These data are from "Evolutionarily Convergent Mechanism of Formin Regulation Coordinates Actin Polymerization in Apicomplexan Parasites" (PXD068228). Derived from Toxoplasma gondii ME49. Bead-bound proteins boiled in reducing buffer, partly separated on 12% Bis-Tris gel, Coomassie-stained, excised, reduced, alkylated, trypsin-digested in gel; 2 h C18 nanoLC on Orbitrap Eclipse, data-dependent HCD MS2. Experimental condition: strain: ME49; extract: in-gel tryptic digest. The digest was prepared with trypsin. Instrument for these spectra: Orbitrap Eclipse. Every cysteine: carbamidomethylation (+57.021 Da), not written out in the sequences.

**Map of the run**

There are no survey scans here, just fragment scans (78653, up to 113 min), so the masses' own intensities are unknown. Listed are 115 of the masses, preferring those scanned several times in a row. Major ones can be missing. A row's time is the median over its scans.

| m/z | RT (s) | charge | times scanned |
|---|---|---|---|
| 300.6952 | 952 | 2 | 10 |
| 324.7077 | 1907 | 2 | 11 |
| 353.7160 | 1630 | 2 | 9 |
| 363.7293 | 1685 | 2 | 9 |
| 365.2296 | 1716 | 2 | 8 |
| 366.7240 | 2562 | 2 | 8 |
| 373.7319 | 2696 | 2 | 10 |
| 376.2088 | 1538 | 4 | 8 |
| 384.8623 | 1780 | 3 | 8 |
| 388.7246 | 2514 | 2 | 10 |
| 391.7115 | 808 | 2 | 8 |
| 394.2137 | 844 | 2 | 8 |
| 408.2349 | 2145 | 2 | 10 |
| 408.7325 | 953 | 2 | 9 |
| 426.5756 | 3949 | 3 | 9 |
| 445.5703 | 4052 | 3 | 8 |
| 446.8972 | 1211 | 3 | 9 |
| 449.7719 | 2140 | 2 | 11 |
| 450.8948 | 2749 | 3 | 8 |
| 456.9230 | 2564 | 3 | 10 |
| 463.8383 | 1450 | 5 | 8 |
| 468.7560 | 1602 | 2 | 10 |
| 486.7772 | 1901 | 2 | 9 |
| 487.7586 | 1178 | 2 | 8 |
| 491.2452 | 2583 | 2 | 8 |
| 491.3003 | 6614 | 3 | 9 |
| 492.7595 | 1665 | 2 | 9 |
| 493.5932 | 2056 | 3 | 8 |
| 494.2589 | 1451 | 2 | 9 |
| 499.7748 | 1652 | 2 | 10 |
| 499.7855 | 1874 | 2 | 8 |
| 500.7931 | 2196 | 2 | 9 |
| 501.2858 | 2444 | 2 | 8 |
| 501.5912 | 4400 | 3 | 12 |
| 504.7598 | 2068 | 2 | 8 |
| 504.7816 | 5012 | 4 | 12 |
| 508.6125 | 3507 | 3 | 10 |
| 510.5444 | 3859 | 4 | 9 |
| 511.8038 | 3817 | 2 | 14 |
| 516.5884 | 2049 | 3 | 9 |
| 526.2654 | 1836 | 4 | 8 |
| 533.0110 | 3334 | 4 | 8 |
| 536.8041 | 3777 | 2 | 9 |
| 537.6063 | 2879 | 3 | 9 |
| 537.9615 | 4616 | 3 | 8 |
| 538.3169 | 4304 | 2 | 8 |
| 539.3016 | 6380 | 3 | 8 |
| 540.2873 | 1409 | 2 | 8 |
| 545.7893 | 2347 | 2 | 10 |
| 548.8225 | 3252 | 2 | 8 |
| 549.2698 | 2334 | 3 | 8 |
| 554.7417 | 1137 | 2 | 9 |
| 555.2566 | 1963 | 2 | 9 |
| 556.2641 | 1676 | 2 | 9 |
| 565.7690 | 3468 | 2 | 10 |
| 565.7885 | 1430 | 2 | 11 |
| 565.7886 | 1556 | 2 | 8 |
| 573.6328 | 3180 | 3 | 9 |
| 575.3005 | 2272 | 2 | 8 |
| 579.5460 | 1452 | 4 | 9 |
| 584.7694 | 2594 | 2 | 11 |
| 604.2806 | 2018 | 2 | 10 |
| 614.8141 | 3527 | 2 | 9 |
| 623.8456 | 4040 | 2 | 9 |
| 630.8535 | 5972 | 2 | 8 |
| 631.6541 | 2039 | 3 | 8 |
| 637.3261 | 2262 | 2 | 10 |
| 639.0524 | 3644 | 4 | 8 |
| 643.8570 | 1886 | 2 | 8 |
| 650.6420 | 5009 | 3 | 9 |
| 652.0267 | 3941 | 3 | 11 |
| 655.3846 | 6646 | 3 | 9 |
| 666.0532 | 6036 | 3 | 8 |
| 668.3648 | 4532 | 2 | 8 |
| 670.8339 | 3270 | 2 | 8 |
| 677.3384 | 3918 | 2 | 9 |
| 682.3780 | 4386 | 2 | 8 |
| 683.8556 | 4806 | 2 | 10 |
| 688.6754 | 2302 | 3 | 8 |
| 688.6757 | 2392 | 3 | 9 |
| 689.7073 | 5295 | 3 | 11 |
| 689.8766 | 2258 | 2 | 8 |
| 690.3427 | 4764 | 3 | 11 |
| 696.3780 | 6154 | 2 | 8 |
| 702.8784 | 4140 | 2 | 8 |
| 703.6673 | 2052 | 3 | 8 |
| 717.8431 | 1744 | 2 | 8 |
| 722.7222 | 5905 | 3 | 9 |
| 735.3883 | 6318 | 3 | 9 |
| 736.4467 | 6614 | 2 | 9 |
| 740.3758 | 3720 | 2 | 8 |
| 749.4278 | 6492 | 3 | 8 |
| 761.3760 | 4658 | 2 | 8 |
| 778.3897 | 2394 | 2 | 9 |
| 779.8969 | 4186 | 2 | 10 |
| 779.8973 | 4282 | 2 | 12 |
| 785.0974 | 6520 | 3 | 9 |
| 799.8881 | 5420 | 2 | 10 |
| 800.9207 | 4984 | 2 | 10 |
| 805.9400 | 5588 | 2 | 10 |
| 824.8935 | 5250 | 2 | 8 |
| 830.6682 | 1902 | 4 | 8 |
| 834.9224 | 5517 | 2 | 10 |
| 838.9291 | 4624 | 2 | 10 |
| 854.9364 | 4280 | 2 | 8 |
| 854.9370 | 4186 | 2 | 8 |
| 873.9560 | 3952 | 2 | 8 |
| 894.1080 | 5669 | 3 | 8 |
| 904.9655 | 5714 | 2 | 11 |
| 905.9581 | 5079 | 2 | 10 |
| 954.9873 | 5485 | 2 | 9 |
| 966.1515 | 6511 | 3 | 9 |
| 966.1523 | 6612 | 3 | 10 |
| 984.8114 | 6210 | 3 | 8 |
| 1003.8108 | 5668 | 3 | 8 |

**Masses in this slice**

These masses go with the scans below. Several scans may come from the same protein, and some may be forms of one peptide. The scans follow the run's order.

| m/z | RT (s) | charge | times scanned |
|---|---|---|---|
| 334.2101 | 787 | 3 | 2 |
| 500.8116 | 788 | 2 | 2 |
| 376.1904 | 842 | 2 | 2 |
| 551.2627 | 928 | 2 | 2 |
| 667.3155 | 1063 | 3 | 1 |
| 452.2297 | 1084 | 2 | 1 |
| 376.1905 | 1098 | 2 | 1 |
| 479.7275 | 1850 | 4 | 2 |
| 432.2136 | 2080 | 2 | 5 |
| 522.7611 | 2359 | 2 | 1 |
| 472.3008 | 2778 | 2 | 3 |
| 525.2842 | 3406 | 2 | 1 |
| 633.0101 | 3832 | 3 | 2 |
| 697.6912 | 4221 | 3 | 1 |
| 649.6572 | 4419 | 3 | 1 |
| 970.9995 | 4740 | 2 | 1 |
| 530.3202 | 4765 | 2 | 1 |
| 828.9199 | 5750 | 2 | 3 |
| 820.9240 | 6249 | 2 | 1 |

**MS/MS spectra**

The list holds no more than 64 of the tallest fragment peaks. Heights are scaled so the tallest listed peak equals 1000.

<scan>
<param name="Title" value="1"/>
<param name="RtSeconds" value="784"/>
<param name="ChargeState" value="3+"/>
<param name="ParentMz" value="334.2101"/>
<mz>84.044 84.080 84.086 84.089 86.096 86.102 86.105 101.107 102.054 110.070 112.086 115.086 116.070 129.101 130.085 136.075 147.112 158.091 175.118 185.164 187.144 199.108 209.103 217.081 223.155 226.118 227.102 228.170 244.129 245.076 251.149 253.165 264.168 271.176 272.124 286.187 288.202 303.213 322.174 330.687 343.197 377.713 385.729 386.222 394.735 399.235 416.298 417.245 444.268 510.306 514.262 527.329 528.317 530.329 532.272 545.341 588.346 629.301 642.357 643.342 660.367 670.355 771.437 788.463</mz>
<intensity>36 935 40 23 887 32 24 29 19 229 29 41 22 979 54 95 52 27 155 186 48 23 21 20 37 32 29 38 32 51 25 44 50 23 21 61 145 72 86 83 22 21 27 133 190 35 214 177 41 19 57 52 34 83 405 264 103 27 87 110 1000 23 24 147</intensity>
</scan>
Interpretation: LVKDELRK (confident, 99%)
From: Transcription factor E(Y)2 (TGME49_212860, S8GRG7)
Fragment assignments:
147.112	y1
303.213	y2
416.298	y3
545.341	y4
660.367	y5
330.687	y5^2
788.463	y6
394.735	y6^2
444.268	y7^2
129.101	y1-H2O
130.085	y1-NH3
286.187	y2-NH3
527.329	y4-H2O
528.317	y4-NH3
264.168	y4-H2O^2
642.357	y5-H2O
643.342	y5-NH3
322.174	y5-NH3^2
771.437	y6-NH3
385.729	y6-H2O^2
386.222	y6-NH3^2
185.164	a2
217.081	internal-DE-CO
228.170	internal-VK
244.129	internal-KD
245.076	internal-DE
343.197	internal-VKD
399.235	internal-ELR
514.262	internal-DELR
84.044	Imm-E-H2O
84.080	Imm-K-NH3
86.096	Imm-L/I
101.107	Imm-K
102.054	Imm-E
112.086	Imm-R-NH3

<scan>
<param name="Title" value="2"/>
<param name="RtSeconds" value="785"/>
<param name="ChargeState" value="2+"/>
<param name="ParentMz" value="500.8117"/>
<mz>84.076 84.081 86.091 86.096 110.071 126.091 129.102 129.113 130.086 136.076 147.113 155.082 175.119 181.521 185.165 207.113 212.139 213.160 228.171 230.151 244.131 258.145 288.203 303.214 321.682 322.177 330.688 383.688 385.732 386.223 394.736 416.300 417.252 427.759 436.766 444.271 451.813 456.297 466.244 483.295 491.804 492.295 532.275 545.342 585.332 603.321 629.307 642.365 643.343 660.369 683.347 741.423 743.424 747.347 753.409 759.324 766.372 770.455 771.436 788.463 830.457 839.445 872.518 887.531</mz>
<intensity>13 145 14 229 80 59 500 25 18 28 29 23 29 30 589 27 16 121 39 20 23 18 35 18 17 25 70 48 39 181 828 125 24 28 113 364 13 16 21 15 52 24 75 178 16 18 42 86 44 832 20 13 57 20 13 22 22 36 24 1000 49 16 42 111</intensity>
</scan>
Same neutral mass as scan 1, in a different charge state and at about the same time. Shared peaks include scan 1's y2, y3, y4, y5, y5^2, y6, y6^2 and y7^2.
Interpretation: LVKDELRK (confident, 99%)
From: Transcription factor E(Y)2 (TGME49_212860, S8GRG7)
Fragment assignments:
147.113	y1
303.214	y2
416.300	y3
545.342	y4
660.369	y5
330.688	y5^2
788.463	y6
394.736	y6^2
887.531	y7
444.271	y7^2
213.160	b2
427.759	b7^2
129.102	y1-H2O
130.086	y1-NH3
642.365	y5-H2O
643.343	y5-NH3
321.682	y5-H2O^2
322.177	y5-NH3^2
770.455	y6-H2O
771.436	y6-NH3
385.732	y6-H2O^2
386.223	y6-NH3^2
185.165	a2
491.804	prec-H2O^2
492.295	prec-NH3^2
228.171	internal-VK
244.131	internal-KD
84.081	Imm-K-NH3
86.096	Imm-L/I
129.113	Imm-R

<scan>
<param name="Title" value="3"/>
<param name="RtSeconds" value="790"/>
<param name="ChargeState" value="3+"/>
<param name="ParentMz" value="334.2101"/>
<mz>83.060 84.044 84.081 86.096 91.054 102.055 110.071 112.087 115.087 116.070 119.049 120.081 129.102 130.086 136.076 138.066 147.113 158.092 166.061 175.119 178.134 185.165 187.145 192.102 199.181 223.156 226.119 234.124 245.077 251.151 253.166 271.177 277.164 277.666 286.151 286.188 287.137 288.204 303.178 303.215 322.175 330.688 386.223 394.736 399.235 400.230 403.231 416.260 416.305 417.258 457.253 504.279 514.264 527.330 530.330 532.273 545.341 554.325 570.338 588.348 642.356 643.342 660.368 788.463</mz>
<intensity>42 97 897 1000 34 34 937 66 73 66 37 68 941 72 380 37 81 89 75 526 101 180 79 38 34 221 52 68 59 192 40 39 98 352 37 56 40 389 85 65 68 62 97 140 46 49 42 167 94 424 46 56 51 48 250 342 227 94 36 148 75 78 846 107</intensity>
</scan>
Same precursor as scan 1 and at about the same time. The peaks in common include that scan's y1, y2, y4, y5, y5^2, y6 and y6^2.
Interpretation: LVKDELRK (confident, 99%)
From: Transcription factor E(Y)2 (TGME49_212860, S8GRG7)
Fragment assignments:
147.113	y1
303.215	y2
545.341	y4
660.368	y5
330.688	y5^2
788.463	y6
394.736	y6^2
129.102	y1-H2O
130.086	y1-NH3
286.188	y2-NH3
527.330	y4-H2O
642.356	y5-H2O
643.342	y5-NH3
322.175	y5-NH3^2
386.223	y6-NH3^2
185.165	a2
399.235	internal-ELR
514.264	internal-DELR
84.044	Imm-E-H2O
84.081	Imm-K-NH3
86.096	Imm-L/I
102.055	Imm-E
112.087	Imm-R-NH3

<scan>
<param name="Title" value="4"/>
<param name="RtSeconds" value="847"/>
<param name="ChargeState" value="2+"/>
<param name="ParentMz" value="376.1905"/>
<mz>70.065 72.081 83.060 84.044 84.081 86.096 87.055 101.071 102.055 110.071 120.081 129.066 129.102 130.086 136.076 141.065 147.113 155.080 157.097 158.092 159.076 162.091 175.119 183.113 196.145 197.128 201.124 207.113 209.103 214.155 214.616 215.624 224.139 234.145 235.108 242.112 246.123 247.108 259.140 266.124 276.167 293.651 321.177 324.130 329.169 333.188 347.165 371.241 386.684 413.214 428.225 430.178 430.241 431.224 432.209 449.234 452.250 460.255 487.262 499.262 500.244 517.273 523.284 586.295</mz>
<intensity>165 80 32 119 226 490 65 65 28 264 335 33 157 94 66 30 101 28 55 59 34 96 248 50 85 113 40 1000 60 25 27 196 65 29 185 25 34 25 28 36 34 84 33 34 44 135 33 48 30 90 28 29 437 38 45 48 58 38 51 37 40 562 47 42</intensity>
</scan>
Interpretation: SFSPGTR (confident, 98%)
From: Transcription factor E(Y)2 (TGME49_212860, S8GRG7)
Fragment assignments:
175.119	y1
276.167	y2
333.188	y3
430.241	y4
215.624	y4^2
517.273	y5
259.140	y5^2
235.108	b2
158.092	y1-NH3
413.214	y4-NH3
499.262	y5-H2O
500.244	y5-NH3
207.113	a2
141.065	internal-GT-H2O
155.080	internal-PG
159.076	internal-GT
242.112	internal-SPG
70.065	Imm-P
120.081	Imm-F

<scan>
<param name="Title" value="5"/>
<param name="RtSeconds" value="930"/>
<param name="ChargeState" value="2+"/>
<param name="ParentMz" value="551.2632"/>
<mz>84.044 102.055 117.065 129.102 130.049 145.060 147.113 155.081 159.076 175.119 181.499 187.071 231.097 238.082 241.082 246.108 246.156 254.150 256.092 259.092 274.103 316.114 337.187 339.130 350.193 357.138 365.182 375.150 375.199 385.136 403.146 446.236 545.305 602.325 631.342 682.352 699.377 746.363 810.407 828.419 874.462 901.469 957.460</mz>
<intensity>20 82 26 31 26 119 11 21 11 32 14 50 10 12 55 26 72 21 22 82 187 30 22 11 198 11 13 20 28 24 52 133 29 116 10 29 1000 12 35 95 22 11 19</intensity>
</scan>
Interpretation: SGEEPGVAEAR (confident, 99%)
From: Transcription factor E(Y)2 (TGME49_212860, S8GRG7)
Fragment assignments:
175.119	y1
246.156	y2
375.199	y3
446.236	y4
545.305	y5
602.325	y6
699.377	y7
350.193	y7^2
828.419	y8
957.460	y9
145.060	b2
274.103	b3
403.146	b4
682.352	y7-NH3
810.407	y8-H2O
256.092	b3-H2O
385.136	b4-H2O
117.065	a2
246.108	a3
375.150	a4
155.081	internal-PG
159.076	internal-GE-CO
187.071	internal-GE
231.097	internal-EE-CO
241.082	internal-EE-H2O
254.150	internal-PGV
259.092	internal-EE
316.114	internal-GEE
84.044	Imm-E-H2O
102.055	Imm-E

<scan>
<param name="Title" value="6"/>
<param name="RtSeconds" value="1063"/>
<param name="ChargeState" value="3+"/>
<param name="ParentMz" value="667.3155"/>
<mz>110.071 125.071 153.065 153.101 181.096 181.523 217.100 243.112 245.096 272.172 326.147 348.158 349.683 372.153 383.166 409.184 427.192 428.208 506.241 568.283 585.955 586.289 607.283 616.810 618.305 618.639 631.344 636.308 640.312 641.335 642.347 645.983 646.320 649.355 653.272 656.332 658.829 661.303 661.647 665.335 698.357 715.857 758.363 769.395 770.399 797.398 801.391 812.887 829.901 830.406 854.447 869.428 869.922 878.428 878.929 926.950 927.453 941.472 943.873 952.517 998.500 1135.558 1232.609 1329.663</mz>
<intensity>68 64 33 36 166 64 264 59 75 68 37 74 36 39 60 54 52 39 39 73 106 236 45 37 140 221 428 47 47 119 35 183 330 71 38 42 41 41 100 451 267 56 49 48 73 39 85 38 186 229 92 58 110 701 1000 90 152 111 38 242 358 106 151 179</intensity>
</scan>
Interpretation: M[+15.9949]PPGGNTPPHGSGVGPGQSPR (fairly confident, 90%)
From: Transcription factor E(Y)2 (TGME49_212860, S8GRG7)
Fragment assignments:
272.172	y2
641.335	y6
698.357	y7
349.683	y7^2
854.447	y9
941.472	y10
998.500	y11
1135.558	y12
568.283	y12^2
1232.609	y13
616.810	y13^2
1329.663	y14
665.335	y14^2
715.857	y15^2
801.391	y17^2
829.901	y18^2
878.428	y19^2
585.955	y19^3
926.950	y20^2
618.305	y20^3
245.096	b2
656.332	y14-H2O^2
869.428	y19-H2O^2
869.922	y19-NH3^2
181.096	b2-CH4SO
607.283	b7-CH4SO
653.272	b7-H2O
217.100	a2
645.983	prec-CH4SO^3
661.647	prec-NH3^3
326.147	internal-PGGN
427.192	internal-PGGNT
110.071	Imm-H
618.639	y20^3 M+1
646.320	prec-CH4SO^3 M+1
830.406	y18^2 M+1
878.929	y19^2 M+1
927.453	y20^2 M+1

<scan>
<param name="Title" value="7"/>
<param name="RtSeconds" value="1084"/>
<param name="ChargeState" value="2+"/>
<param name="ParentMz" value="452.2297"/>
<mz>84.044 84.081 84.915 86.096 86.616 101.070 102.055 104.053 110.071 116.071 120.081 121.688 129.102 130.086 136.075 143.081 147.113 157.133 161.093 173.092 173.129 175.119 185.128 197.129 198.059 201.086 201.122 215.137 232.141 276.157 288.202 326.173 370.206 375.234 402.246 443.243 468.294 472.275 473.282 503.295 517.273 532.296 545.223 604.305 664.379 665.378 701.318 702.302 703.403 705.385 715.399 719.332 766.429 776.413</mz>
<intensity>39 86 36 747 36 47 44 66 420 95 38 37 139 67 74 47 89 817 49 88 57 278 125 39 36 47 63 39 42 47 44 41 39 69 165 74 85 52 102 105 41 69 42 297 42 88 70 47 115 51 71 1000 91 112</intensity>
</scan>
Interpretation: AIDSDNLR (confident, 99%)
From: Vacuolar protein sorting-associated protein 35 (TGME49_242660, A0A125YH52)
Fragment assignments:
175.119	y1
288.202	y2
402.246	y3
517.273	y4
604.305	y5
719.332	y6
185.128	b2
701.318	y6-H2O
702.302	y6-NH3
157.133	a2
86.096	Imm-L/I

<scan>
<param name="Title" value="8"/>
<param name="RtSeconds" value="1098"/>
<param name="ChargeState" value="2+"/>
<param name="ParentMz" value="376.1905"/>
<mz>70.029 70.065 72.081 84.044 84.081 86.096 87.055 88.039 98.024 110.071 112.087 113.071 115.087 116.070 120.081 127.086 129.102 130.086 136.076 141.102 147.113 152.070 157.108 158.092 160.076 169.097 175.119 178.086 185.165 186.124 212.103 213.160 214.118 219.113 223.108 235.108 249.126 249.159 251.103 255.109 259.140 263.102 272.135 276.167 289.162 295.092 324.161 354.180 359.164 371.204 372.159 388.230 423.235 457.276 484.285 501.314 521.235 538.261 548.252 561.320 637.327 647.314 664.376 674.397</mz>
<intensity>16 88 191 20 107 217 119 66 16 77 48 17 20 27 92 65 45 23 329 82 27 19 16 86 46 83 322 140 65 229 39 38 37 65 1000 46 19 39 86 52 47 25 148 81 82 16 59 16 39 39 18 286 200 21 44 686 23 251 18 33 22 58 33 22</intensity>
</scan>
The same precursor as scan 4, but 4 min later. Shared peaks include scan 4's b2, y1, y2 and y5^2.
Interpretation: SFSPGTR (leaning, 70%); something else (doubtful, 30%)
From: Transcription factor E(Y)2 (TGME49_212860, S8GRG7), if the peptide is right
Fragment assignments:
175.119	y1
276.167	y2
259.140	y5^2
235.108	b2
157.108	y1-H2O
158.092	y1-NH3
647.314	y6-NH3
324.161	y6-NH3^2
70.065	Imm-P
112.087	Imm-R-NH3
120.081	Imm-F

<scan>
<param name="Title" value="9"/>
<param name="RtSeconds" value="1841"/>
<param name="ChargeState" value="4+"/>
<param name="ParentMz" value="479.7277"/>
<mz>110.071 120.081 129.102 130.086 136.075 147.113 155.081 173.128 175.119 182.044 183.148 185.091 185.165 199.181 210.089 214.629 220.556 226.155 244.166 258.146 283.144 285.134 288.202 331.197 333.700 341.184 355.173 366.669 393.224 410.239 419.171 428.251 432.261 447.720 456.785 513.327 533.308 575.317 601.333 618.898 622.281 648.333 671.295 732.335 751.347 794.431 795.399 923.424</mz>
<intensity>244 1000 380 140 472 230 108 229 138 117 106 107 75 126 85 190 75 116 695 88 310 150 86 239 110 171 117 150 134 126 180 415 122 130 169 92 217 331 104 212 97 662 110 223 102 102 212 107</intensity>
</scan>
Interpretation: DM[+15.9949]RPPSDKDGPEFPSPK (fairly confident, 90%)
From: Transcription factor E(Y)2 (TGME49_212860, S8GRG7)
Fragment assignments:
147.113	y1
244.166	y2
331.197	y3
428.251	y4
214.629	y4^2
575.317	y5
419.171	b3
210.089	b3^2
671.295	b12^2
129.102	y1-H2O
130.086	y1-NH3
226.155	y2-H2O
410.239	y4-H2O
355.173	b3-CH4SO
120.081	Imm-F

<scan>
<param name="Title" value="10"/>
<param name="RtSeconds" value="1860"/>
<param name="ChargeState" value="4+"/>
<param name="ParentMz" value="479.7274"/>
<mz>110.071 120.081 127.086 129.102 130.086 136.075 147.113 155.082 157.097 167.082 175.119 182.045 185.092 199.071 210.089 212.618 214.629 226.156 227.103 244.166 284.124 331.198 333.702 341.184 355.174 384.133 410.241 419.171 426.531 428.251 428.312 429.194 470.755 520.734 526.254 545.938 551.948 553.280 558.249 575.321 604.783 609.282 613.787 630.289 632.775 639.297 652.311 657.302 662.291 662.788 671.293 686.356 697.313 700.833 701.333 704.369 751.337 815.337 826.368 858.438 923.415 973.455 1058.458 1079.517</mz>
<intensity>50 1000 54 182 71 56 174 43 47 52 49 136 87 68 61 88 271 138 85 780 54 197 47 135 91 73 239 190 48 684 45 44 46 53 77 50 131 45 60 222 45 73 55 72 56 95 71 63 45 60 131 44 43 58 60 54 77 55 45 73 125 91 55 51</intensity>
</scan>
The same precursor as scan 9 and at about the same time. Shared peaks include scan 9's b3^2, b12^2, y1, y2, y3, y4, y4^2 and y5.
Interpretation: DM[+15.9949]RPPSDKDGPEFPSPK (confident, 99%)
From: Transcription factor E(Y)2 (TGME49_212860, S8GRG7)
Fragment assignments:
147.113	y1
244.166	y2
331.198	y3
428.251	y4
214.629	y4^2
575.321	y5
704.369	y6
858.438	y8
973.455	y9
652.311	y12^2
700.833	y13^2
551.948	y15^3
419.171	b3
210.089	b3^2
815.337	b7
1058.458	b9
558.249	b10^2
671.293	b12^2
129.102	y1-H2O
130.086	y1-NH3
226.156	y2-H2O
157.097	y3-H2O^2
410.241	y4-H2O
686.356	y6-H2O
199.071	b2-CH4SO
355.174	b3-CH4SO
751.337	b7-CH4SO
520.734	b9-H2O^2
662.291	b12-H2O^2
639.297	prec^3
127.086	internal-GP-CO
155.082	internal-GP
167.082	internal-PS-H2O
185.092	internal-PS
227.103	internal-PE
284.124	internal-GPE
120.081	Imm-F
662.788	b12-H2O^2 M+1
701.333	y13^2 M+1

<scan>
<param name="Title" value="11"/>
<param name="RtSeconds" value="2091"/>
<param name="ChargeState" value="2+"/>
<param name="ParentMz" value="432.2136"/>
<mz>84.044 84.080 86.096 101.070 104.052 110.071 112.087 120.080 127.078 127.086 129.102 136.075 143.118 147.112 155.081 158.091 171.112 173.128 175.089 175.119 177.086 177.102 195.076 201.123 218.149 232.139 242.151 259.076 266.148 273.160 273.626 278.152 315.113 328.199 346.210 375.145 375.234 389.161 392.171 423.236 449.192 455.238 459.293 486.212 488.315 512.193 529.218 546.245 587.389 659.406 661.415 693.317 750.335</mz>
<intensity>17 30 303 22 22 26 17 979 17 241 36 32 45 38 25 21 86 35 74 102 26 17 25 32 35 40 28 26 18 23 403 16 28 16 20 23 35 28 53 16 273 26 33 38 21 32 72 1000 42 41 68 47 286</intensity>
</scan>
Interpretation: LGFPGCGR (confident, 99%)
From: Transcription factor E(Y)2 (TGME49_212860, S8GRG7)
Fragment assignments:
175.119	y1
232.139	y2
392.171	y3
449.192	y4
546.245	y5
273.626	y5^2
693.317	y6
750.335	y7
171.112	b2
158.091	y1-NH3
375.145	y3-NH3
529.218	y5-NH3
143.118	a2
127.086	internal-PG-CO
155.081	internal-PG
315.113	internal-PGC
86.096	Imm-L/I
112.087	Imm-R-NH3
120.080	Imm-F

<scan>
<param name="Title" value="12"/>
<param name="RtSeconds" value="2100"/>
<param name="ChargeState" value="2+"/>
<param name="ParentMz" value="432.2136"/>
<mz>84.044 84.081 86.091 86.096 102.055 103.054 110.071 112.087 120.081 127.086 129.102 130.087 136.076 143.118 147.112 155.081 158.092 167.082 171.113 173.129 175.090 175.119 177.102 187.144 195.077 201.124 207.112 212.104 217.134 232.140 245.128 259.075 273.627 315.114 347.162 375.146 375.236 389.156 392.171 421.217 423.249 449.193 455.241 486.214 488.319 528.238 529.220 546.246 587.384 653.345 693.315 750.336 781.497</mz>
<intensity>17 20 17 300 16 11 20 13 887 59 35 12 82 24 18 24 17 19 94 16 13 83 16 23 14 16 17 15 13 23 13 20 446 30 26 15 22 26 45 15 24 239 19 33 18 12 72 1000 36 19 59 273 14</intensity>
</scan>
Same precursor as scan 11 and at about the same time. Recurring here: that scan's y1, y2, y3, y4, y5, y5^2, y6 and y7.
Interpretation: LGFPGCGR (confident, 99%)
From: Transcription factor E(Y)2 (TGME49_212860, S8GRG7)
Fragment assignments:
175.119	y1
232.140	y2
392.171	y3
449.193	y4
546.246	y5
273.627	y5^2
693.315	y6
347.162	y6^2
750.336	y7
171.113	b2
158.092	y1-NH3
375.146	y3-NH3
529.220	y5-NH3
143.118	a2
127.086	internal-PG-CO
155.081	internal-PG
217.134	internal-FP-CO
245.128	internal-FP
315.114	internal-PGC
86.096	Imm-L/I
112.087	Imm-R-NH3
120.081	Imm-F

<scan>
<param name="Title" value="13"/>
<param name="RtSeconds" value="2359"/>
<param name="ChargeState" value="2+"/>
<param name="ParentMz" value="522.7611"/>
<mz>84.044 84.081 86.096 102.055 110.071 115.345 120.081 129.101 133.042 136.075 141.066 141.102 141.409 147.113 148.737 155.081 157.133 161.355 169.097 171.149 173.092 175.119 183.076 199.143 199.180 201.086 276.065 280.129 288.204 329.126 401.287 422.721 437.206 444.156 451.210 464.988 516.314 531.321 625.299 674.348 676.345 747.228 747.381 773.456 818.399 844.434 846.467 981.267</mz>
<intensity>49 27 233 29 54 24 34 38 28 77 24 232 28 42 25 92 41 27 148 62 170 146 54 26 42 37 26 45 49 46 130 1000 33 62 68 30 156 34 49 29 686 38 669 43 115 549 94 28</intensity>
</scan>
Interpretation: EAPACDILR (confident, 99%)
From: Vacuolar protein sorting-associated protein 35 (TGME49_242660, A0A125YH52)
Fragment assignments:
175.119	y1
288.204	y2
401.287	y3
516.314	y4
676.345	y5
747.381	y6
844.434	y7
422.721	y7^2
201.086	b2
183.076	b2-H2O
280.129	b3-H2O
102.055	a1
173.092	a2
141.102	internal-AP-CO
169.097	internal-AP
276.065	internal-CD
329.126	internal-PAC
444.156	internal-PACD
84.044	Imm-E-H2O
86.096	Imm-L/I
133.042	Imm-C(cam)

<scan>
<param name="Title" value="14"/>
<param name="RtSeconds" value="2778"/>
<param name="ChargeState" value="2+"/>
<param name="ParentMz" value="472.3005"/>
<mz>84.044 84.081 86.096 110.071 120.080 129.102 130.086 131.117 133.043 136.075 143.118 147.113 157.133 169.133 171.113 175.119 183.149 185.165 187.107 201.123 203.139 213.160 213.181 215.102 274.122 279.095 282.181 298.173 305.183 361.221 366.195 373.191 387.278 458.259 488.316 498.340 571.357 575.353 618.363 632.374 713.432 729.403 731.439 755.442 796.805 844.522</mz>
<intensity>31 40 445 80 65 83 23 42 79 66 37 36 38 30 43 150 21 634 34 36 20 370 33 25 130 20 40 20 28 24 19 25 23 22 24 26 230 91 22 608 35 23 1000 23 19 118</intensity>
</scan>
Interpretation: VLVGSTLVR (confident, 99%)
From: Vacuolar protein sorting-associated protein 35 (TGME49_242660, A0A125YH52)
Fragment assignments:
175.119	y1
387.278	y3
488.316	y4
575.353	y5
632.374	y6
731.439	y7
844.522	y8
213.160	b2
713.432	y7-H2O
185.165	a2
86.096	Imm-L/I

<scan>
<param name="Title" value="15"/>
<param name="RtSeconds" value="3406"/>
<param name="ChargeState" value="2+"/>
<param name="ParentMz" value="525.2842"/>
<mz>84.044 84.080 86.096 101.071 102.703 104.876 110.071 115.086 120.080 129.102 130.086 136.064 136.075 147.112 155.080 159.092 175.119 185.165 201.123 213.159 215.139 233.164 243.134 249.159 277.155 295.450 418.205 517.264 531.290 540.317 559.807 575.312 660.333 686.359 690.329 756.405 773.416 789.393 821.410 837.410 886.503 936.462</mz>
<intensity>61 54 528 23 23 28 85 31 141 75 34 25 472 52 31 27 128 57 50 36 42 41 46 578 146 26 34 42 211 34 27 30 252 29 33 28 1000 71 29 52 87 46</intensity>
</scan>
Interpretation: YILELQDR (confident, 99%)
From: Vacuolar protein sorting-associated protein 35 (TGME49_242660, A0A125YH52)
Fragment assignments:
175.119	y1
418.205	y3
531.290	y4
660.333	y5
773.416	y6
886.503	y7
277.155	b2
249.159	a2
215.139	internal-LE-CO
243.134	internal-LE
84.044	Imm-E-H2O
86.096	Imm-L/I
101.071	Imm-Q
136.075	Imm-Y

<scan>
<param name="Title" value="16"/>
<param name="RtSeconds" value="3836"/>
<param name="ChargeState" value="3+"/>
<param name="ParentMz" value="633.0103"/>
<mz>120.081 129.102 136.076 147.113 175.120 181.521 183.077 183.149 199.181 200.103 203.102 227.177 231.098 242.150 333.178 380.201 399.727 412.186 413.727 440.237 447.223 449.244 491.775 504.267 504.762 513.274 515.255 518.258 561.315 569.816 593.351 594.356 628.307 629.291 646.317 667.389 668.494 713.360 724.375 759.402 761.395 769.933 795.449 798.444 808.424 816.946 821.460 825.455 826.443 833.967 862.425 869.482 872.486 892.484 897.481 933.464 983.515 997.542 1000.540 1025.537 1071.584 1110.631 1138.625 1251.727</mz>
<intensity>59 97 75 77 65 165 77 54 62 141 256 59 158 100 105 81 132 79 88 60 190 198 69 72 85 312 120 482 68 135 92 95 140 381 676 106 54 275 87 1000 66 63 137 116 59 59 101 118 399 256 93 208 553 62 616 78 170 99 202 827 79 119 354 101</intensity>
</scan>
Interpretation: TEQRPTLAQLLQANGEK (confident, 99%)
From: Transcription factor E(Y)2 (TGME49_212860, S8GRG7)
Fragment assignments:
147.113	y1
333.178	y3
447.223	y4
518.258	y5
646.317	y6
759.402	y7
380.201	y7^2
872.486	y8
1000.540	y9
1071.584	y10
769.933	y14^2
833.967	y15^2
231.098	b2
515.255	b4
713.360	b6
826.443	b7
413.727	b7^2
897.481	b8
449.244	b8^2
1025.537	b9
513.274	b9^2
1138.625	b10
569.816	b10^2
129.102	y1-H2O
628.307	y6-H2O
629.291	y6-NH3
983.515	y9-NH3
491.775	y9-H2O^2
825.455	y15-NH3^2
440.237	b8-H2O^2
504.267	b9-H2O^2
504.762	b9-NH3^2
203.102	a2
798.444	a7
869.482	a8
997.542	a9
1110.631	a10
199.181	internal-LL-CO
200.103	internal-AQ
227.177	internal-LL
242.150	internal-QL

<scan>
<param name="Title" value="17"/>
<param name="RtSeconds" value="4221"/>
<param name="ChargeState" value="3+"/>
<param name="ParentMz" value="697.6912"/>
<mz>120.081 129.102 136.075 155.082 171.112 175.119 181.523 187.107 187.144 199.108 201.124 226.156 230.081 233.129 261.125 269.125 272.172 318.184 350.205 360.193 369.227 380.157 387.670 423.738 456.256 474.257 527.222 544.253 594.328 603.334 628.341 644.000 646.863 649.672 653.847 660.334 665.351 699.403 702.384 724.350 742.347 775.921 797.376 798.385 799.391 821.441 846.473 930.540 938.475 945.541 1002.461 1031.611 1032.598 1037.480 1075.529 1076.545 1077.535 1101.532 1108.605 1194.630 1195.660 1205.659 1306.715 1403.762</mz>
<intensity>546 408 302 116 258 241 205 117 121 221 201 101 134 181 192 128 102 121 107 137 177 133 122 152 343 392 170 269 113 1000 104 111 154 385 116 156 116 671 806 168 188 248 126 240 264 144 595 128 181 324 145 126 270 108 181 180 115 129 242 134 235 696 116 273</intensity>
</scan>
Interpretation: GSPGNGAFPTPYVFPKPTEK (fairly confident, 90%)
From: Transcription factor E(Y)2 (TGME49_212860, S8GRG7)
Fragment assignments:
474.257	y4
699.403	y6
350.205	y6^2
846.473	y7
423.738	y7^2
945.541	y8
1108.605	y9
1205.659	y10
603.334	y10^2
1306.715	y11
1403.762	y12
702.384	y12^2
775.921	y13^2
649.672	y18^3
129.102	y1-H2O
594.328	y10-H2O^2
155.082	internal-PG
171.112	internal-PT-CO
199.108	internal-PT
226.156	internal-PK
233.129	internal-PY-CO
261.125	internal-PY
269.125	internal-PGN
360.193	internal-PYV
544.253	internal-PGNGAF
120.081	Imm-F
136.075	Imm-Y

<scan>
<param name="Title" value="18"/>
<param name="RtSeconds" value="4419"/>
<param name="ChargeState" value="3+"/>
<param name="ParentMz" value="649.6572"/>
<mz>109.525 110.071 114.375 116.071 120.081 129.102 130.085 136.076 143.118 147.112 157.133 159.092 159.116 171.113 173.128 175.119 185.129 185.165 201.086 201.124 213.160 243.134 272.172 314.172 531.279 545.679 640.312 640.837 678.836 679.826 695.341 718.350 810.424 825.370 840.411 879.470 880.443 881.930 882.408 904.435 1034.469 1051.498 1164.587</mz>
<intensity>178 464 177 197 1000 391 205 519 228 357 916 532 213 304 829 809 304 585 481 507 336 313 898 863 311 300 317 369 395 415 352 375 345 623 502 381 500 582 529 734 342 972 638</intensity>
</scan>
Interpretation: AILTCSHLFWNNESVR (fairly confident, 90%)
From: Vacuolar protein sorting-associated protein 35 (TGME49_242660, A0A125YH52)
Fragment assignments:
175.119	y1
718.350	y6
904.435	y7
1051.498	y8
1164.587	y9
825.370	y13^2
881.930	y14^2
185.129	b2
1034.469	y8-NH3
157.133	a2
110.071	Imm-H
120.081	Imm-F
159.092	Imm-W

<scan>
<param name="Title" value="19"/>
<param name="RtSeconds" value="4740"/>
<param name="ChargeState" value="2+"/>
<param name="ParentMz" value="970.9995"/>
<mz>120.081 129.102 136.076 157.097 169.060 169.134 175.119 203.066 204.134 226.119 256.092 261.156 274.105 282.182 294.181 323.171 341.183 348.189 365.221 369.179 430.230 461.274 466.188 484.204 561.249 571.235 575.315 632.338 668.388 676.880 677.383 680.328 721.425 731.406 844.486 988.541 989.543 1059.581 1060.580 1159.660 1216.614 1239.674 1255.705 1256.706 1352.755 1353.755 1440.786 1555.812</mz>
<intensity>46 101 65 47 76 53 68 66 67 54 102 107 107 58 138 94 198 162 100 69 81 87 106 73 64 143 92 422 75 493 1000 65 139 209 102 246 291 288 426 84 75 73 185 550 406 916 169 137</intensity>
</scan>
Interpretation: EGSLDSPPVAGSLVGNLSGGK (confident, 99%)
From: Vacuolar protein sorting-associated protein 35 (TGME49_242660, A0A125YH52)
Fragment assignments:
204.134	y2
261.156	y3
348.189	y4
461.274	y5
575.315	y6
632.338	y7
731.406	y8
844.486	y9
988.541	y11
1059.581	y12
1255.705	y14
1352.755	y15
676.880	y15^2
274.105	b3
129.102	y1-H2O
169.060	b2-H2O
256.092	b3-H2O
369.179	b4-H2O
484.204	b5-H2O
571.235	b6-H2O
294.181	internal-PPV
365.221	internal-PPVA
989.543	y11 M+1

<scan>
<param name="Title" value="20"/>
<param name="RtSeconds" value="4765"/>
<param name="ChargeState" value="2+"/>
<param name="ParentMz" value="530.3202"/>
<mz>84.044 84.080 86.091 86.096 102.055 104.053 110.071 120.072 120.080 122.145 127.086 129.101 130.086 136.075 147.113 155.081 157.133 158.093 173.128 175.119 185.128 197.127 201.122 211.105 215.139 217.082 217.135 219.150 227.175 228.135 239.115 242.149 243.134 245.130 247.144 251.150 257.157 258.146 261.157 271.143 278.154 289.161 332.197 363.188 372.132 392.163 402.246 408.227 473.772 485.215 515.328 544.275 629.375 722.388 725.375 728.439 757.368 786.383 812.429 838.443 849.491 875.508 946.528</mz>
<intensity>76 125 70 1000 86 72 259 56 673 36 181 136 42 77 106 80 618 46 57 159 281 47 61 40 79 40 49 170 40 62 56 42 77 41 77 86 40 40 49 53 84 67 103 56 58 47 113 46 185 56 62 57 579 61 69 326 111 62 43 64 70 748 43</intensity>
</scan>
Interpretation: AIFVNLLNR (confident, 99%)
From: Vacuolar protein sorting-associated protein 35 (TGME49_242660, A0A125YH52)
Fragment assignments:
175.119	y1
289.161	y2
402.246	y3
515.328	y4
629.375	y5
728.439	y6
875.508	y7
185.128	b2
332.197	b3
158.093	y1-NH3
157.133	a2
219.150	internal-FV-CO
227.175	internal-LL
228.135	internal-NL
247.144	internal-FV
261.157	internal-IF
86.096	Imm-L/I
120.080	Imm-F

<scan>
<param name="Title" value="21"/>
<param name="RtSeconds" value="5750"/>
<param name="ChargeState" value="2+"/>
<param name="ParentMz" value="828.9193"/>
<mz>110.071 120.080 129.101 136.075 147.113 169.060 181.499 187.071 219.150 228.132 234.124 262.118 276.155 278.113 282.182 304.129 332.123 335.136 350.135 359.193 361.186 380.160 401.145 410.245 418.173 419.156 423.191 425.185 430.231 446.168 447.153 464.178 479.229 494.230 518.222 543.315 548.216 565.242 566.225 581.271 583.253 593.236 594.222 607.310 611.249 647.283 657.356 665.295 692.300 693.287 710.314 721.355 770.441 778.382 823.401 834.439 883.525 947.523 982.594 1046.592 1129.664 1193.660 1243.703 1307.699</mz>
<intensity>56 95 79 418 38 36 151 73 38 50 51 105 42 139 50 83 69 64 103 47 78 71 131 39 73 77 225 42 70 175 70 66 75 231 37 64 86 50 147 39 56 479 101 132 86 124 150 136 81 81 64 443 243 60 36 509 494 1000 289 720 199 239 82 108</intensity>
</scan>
Interpretation: EGYNFVLLNLAM[+15.9949]EK (confident, 99%)
From: Transcription factor E(Y)2 (TGME49_212860, S8GRG7)
Fragment assignments:
147.113	y1
276.155	y2
423.191	y3
494.230	y4
607.310	y5
721.355	y6
834.439	y7
947.523	y8
1046.592	y9
1193.660	y10
1307.699	y11
187.071	b2
350.135	b3
464.178	b4
611.249	b5
710.314	b6
823.401	b7
129.101	y1-H2O
359.193	y3-CH4SO
430.231	y4-CH4SO
543.315	y5-CH4SO
657.356	y6-CH4SO
770.441	y7-CH4SO
883.525	y8-CH4SO
982.594	y9-CH4SO
1129.664	y10-CH4SO
1243.703	y11-CH4SO
169.060	b2-H2O
332.123	b3-H2O
446.168	b4-H2O
447.153	b4-NH3
593.236	b5-H2O
594.222	b5-NH3
692.300	b6-H2O
693.287	b6-NH3
583.253	a5
228.132	internal-LN
234.124	internal-NF-CO
262.118	internal-NF
278.113	internal-YN
335.136	internal-GYN
361.186	internal-NFV
425.185	internal-YNF
120.080	Imm-F
136.075	Imm-Y

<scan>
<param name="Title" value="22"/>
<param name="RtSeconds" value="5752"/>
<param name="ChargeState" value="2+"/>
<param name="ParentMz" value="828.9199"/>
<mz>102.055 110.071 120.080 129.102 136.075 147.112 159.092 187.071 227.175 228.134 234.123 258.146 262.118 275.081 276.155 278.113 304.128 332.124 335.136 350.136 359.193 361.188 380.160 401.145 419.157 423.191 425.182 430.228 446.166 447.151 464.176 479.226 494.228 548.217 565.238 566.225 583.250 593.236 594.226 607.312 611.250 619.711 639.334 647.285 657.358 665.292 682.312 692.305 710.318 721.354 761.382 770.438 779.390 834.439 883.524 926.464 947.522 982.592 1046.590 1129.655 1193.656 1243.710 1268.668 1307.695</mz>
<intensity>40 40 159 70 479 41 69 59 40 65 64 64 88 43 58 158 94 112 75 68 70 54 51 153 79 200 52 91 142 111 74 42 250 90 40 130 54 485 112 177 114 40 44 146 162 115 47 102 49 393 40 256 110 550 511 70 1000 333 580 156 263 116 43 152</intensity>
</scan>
The same precursor as scan 21 and at about the same time. Recurring here: scan 21's y4, y5, y6, y7, y8, y9, y10 and y11.
Interpretation: EGYNFVLLNLAM[+15.9949]EK (confident, 99%)
From: Transcription factor E(Y)2 (TGME49_212860, S8GRG7)
Fragment assignments:
147.112	y1
276.155	y2
423.191	y3
494.228	y4
607.312	y5
721.354	y6
834.439	y7
947.522	y8
1046.590	y9
1193.656	y10
1307.695	y11
187.071	b2
350.136	b3
464.176	b4
611.250	b5
710.318	b6
129.102	y1-H2O
258.146	y2-H2O
359.193	y3-CH4SO
430.228	y4-CH4SO
657.358	y6-CH4SO
770.438	y7-CH4SO
883.524	y8-CH4SO
982.592	y9-CH4SO
1129.655	y10-CH4SO
1243.710	y11-CH4SO
332.124	b3-H2O
446.166	b4-H2O
447.151	b4-NH3
593.236	b5-H2O
594.226	b5-NH3
692.305	b6-H2O
102.055	a1
583.250	a5
227.175	internal-LL
228.134	internal-LN
234.123	internal-NF-CO
262.118	internal-NF
278.113	internal-YN
335.136	internal-GYN
361.188	internal-NFV
425.182	internal-YNF
120.080	Imm-F
136.075	Imm-Y

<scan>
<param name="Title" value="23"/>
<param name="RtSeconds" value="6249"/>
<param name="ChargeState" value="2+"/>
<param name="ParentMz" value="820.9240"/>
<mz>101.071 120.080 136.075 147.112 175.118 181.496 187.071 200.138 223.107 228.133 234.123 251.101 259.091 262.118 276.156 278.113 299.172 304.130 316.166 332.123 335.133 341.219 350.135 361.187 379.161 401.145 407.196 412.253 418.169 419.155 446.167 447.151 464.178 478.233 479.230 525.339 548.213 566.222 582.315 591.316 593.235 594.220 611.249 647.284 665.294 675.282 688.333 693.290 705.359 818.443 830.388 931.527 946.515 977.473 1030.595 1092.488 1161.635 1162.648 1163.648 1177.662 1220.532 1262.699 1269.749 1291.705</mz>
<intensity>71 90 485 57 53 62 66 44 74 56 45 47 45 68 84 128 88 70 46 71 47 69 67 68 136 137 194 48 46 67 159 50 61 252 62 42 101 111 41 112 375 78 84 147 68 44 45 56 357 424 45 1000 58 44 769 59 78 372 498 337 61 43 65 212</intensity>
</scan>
Relative to scan 21, the neutral mass is about 15.99 Da lighter. Shared peaks include scan 21's b2, b3, b4, b5, y1 and y2. Moved by the same mass: scan 21's y3 to 407.196, y4 to 478.233, y5 to 591.316, y6 to 705.359, y7 to 818.443.
Interpretation: EGYNFVLLNLAMEK (confident, 99%)
From: Transcription factor E(Y)2 (TGME49_212860, S8GRG7)
Fragment assignments:
147.112	y1
276.156	y2
407.196	y3
478.233	y4
591.316	y5
705.359	y6
818.443	y7
931.527	y8
1030.595	y9
1177.662	y10
1291.705	y11
187.071	b2
350.135	b3
464.178	b4
611.249	b5
688.333	y6-NH3
332.123	b3-H2O
446.167	b4-H2O
447.151	b4-NH3
593.235	b5-H2O
594.220	b5-NH3
693.290	b6-NH3
200.138	internal-LN-CO
228.133	internal-LN
234.123	internal-NF-CO
262.118	internal-NF
278.113	internal-YN
299.172	internal-NLA
316.166	internal-LAM
335.133	internal-GYN
341.219	internal-LLN
361.187	internal-NFV
412.253	internal-LNLA
120.080	Imm-F
136.075	Imm-Y

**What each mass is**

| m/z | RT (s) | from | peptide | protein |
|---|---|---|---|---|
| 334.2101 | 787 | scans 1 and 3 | LVKDELRK | Transcription factor E(Y)2 (S8GRG7) |
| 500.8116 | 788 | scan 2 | LVKDELRK | Transcription factor E(Y)2 (S8GRG7) |
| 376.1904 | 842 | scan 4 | SFSPGTR | Transcription factor E(Y)2 (S8GRG7) |
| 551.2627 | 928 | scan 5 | SGEEPGVAEAR | Transcription factor E(Y)2 (S8GRG7) |
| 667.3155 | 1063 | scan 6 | M[+15.9949]PPGGNTPPHGSGVGPGQSPR | Transcription factor E(Y)2 (S8GRG7) |
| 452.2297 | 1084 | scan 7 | AIDSDNLR | Vacuolar protein sorting-associated protein 35 (A0A125YH52) |
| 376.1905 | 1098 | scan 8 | SFSPGTR (uncertain) | Transcription factor E(Y)2 (S8GRG7), if the peptide is right |
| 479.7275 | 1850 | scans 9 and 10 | DM[+15.9949]RPPSDKDGPEFPSPK | Transcription factor E(Y)2 (S8GRG7) |
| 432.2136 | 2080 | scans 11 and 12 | LGFPGCGR | Transcription factor E(Y)2 (S8GRG7) |
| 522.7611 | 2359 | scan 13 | EAPACDILR | Vacuolar protein sorting-associated protein 35 (A0A125YH52) |
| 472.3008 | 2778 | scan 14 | VLVGSTLVR | Vacuolar protein sorting-associated protein 35 (A0A125YH52) |
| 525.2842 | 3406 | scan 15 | YILELQDR | Vacuolar protein sorting-associated protein 35 (A0A125YH52) |
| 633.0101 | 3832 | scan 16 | TEQRPTLAQLLQANGEK | Transcription factor E(Y)2 (S8GRG7) |
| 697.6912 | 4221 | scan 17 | GSPGNGAFPTPYVFPKPTEK | Transcription factor E(Y)2 (S8GRG7) |
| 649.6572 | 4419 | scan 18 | AILTCSHLFWNNESVR | Vacuolar protein sorting-associated protein 35 (A0A125YH52) |
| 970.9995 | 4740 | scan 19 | EGSLDSPPVAGSLVGNLSGGK | Vacuolar protein sorting-associated protein 35 (A0A125YH52) |
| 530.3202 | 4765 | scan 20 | AIFVNLLNR | Vacuolar protein sorting-associated protein 35 (A0A125YH52) |
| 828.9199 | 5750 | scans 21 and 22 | EGYNFVLLNLAM[+15.9949]EK | Transcription factor E(Y)2 (S8GRG7) |
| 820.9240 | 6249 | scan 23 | EGYNFVLLNLAMEK | Transcription factor E(Y)2 (S8GRG7) |

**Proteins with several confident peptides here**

- Scans 1, 2, 3, 4, 5, 6, 9, 10, 11, 12, 16, 17, 21, 22 and 23: 9 peptides of Transcription factor E(Y)2 (TGME49_212860, S8GRG7). These scans cover residues 27-74, 78-102, 230-257 and 263-284 of its 972 residues. Scan 8 may belong here too.
- Scans 7, 13, 14, 15, 18, 19 and 20: 7 peptides of Vacuolar protein sorting-associated protein 35 (TGME49_242660, A0A125YH52). These scans cover residues 28-35, 118-126, 213-221, 292-300, 325-332, 350-370 and 725-740 of its 852 residues.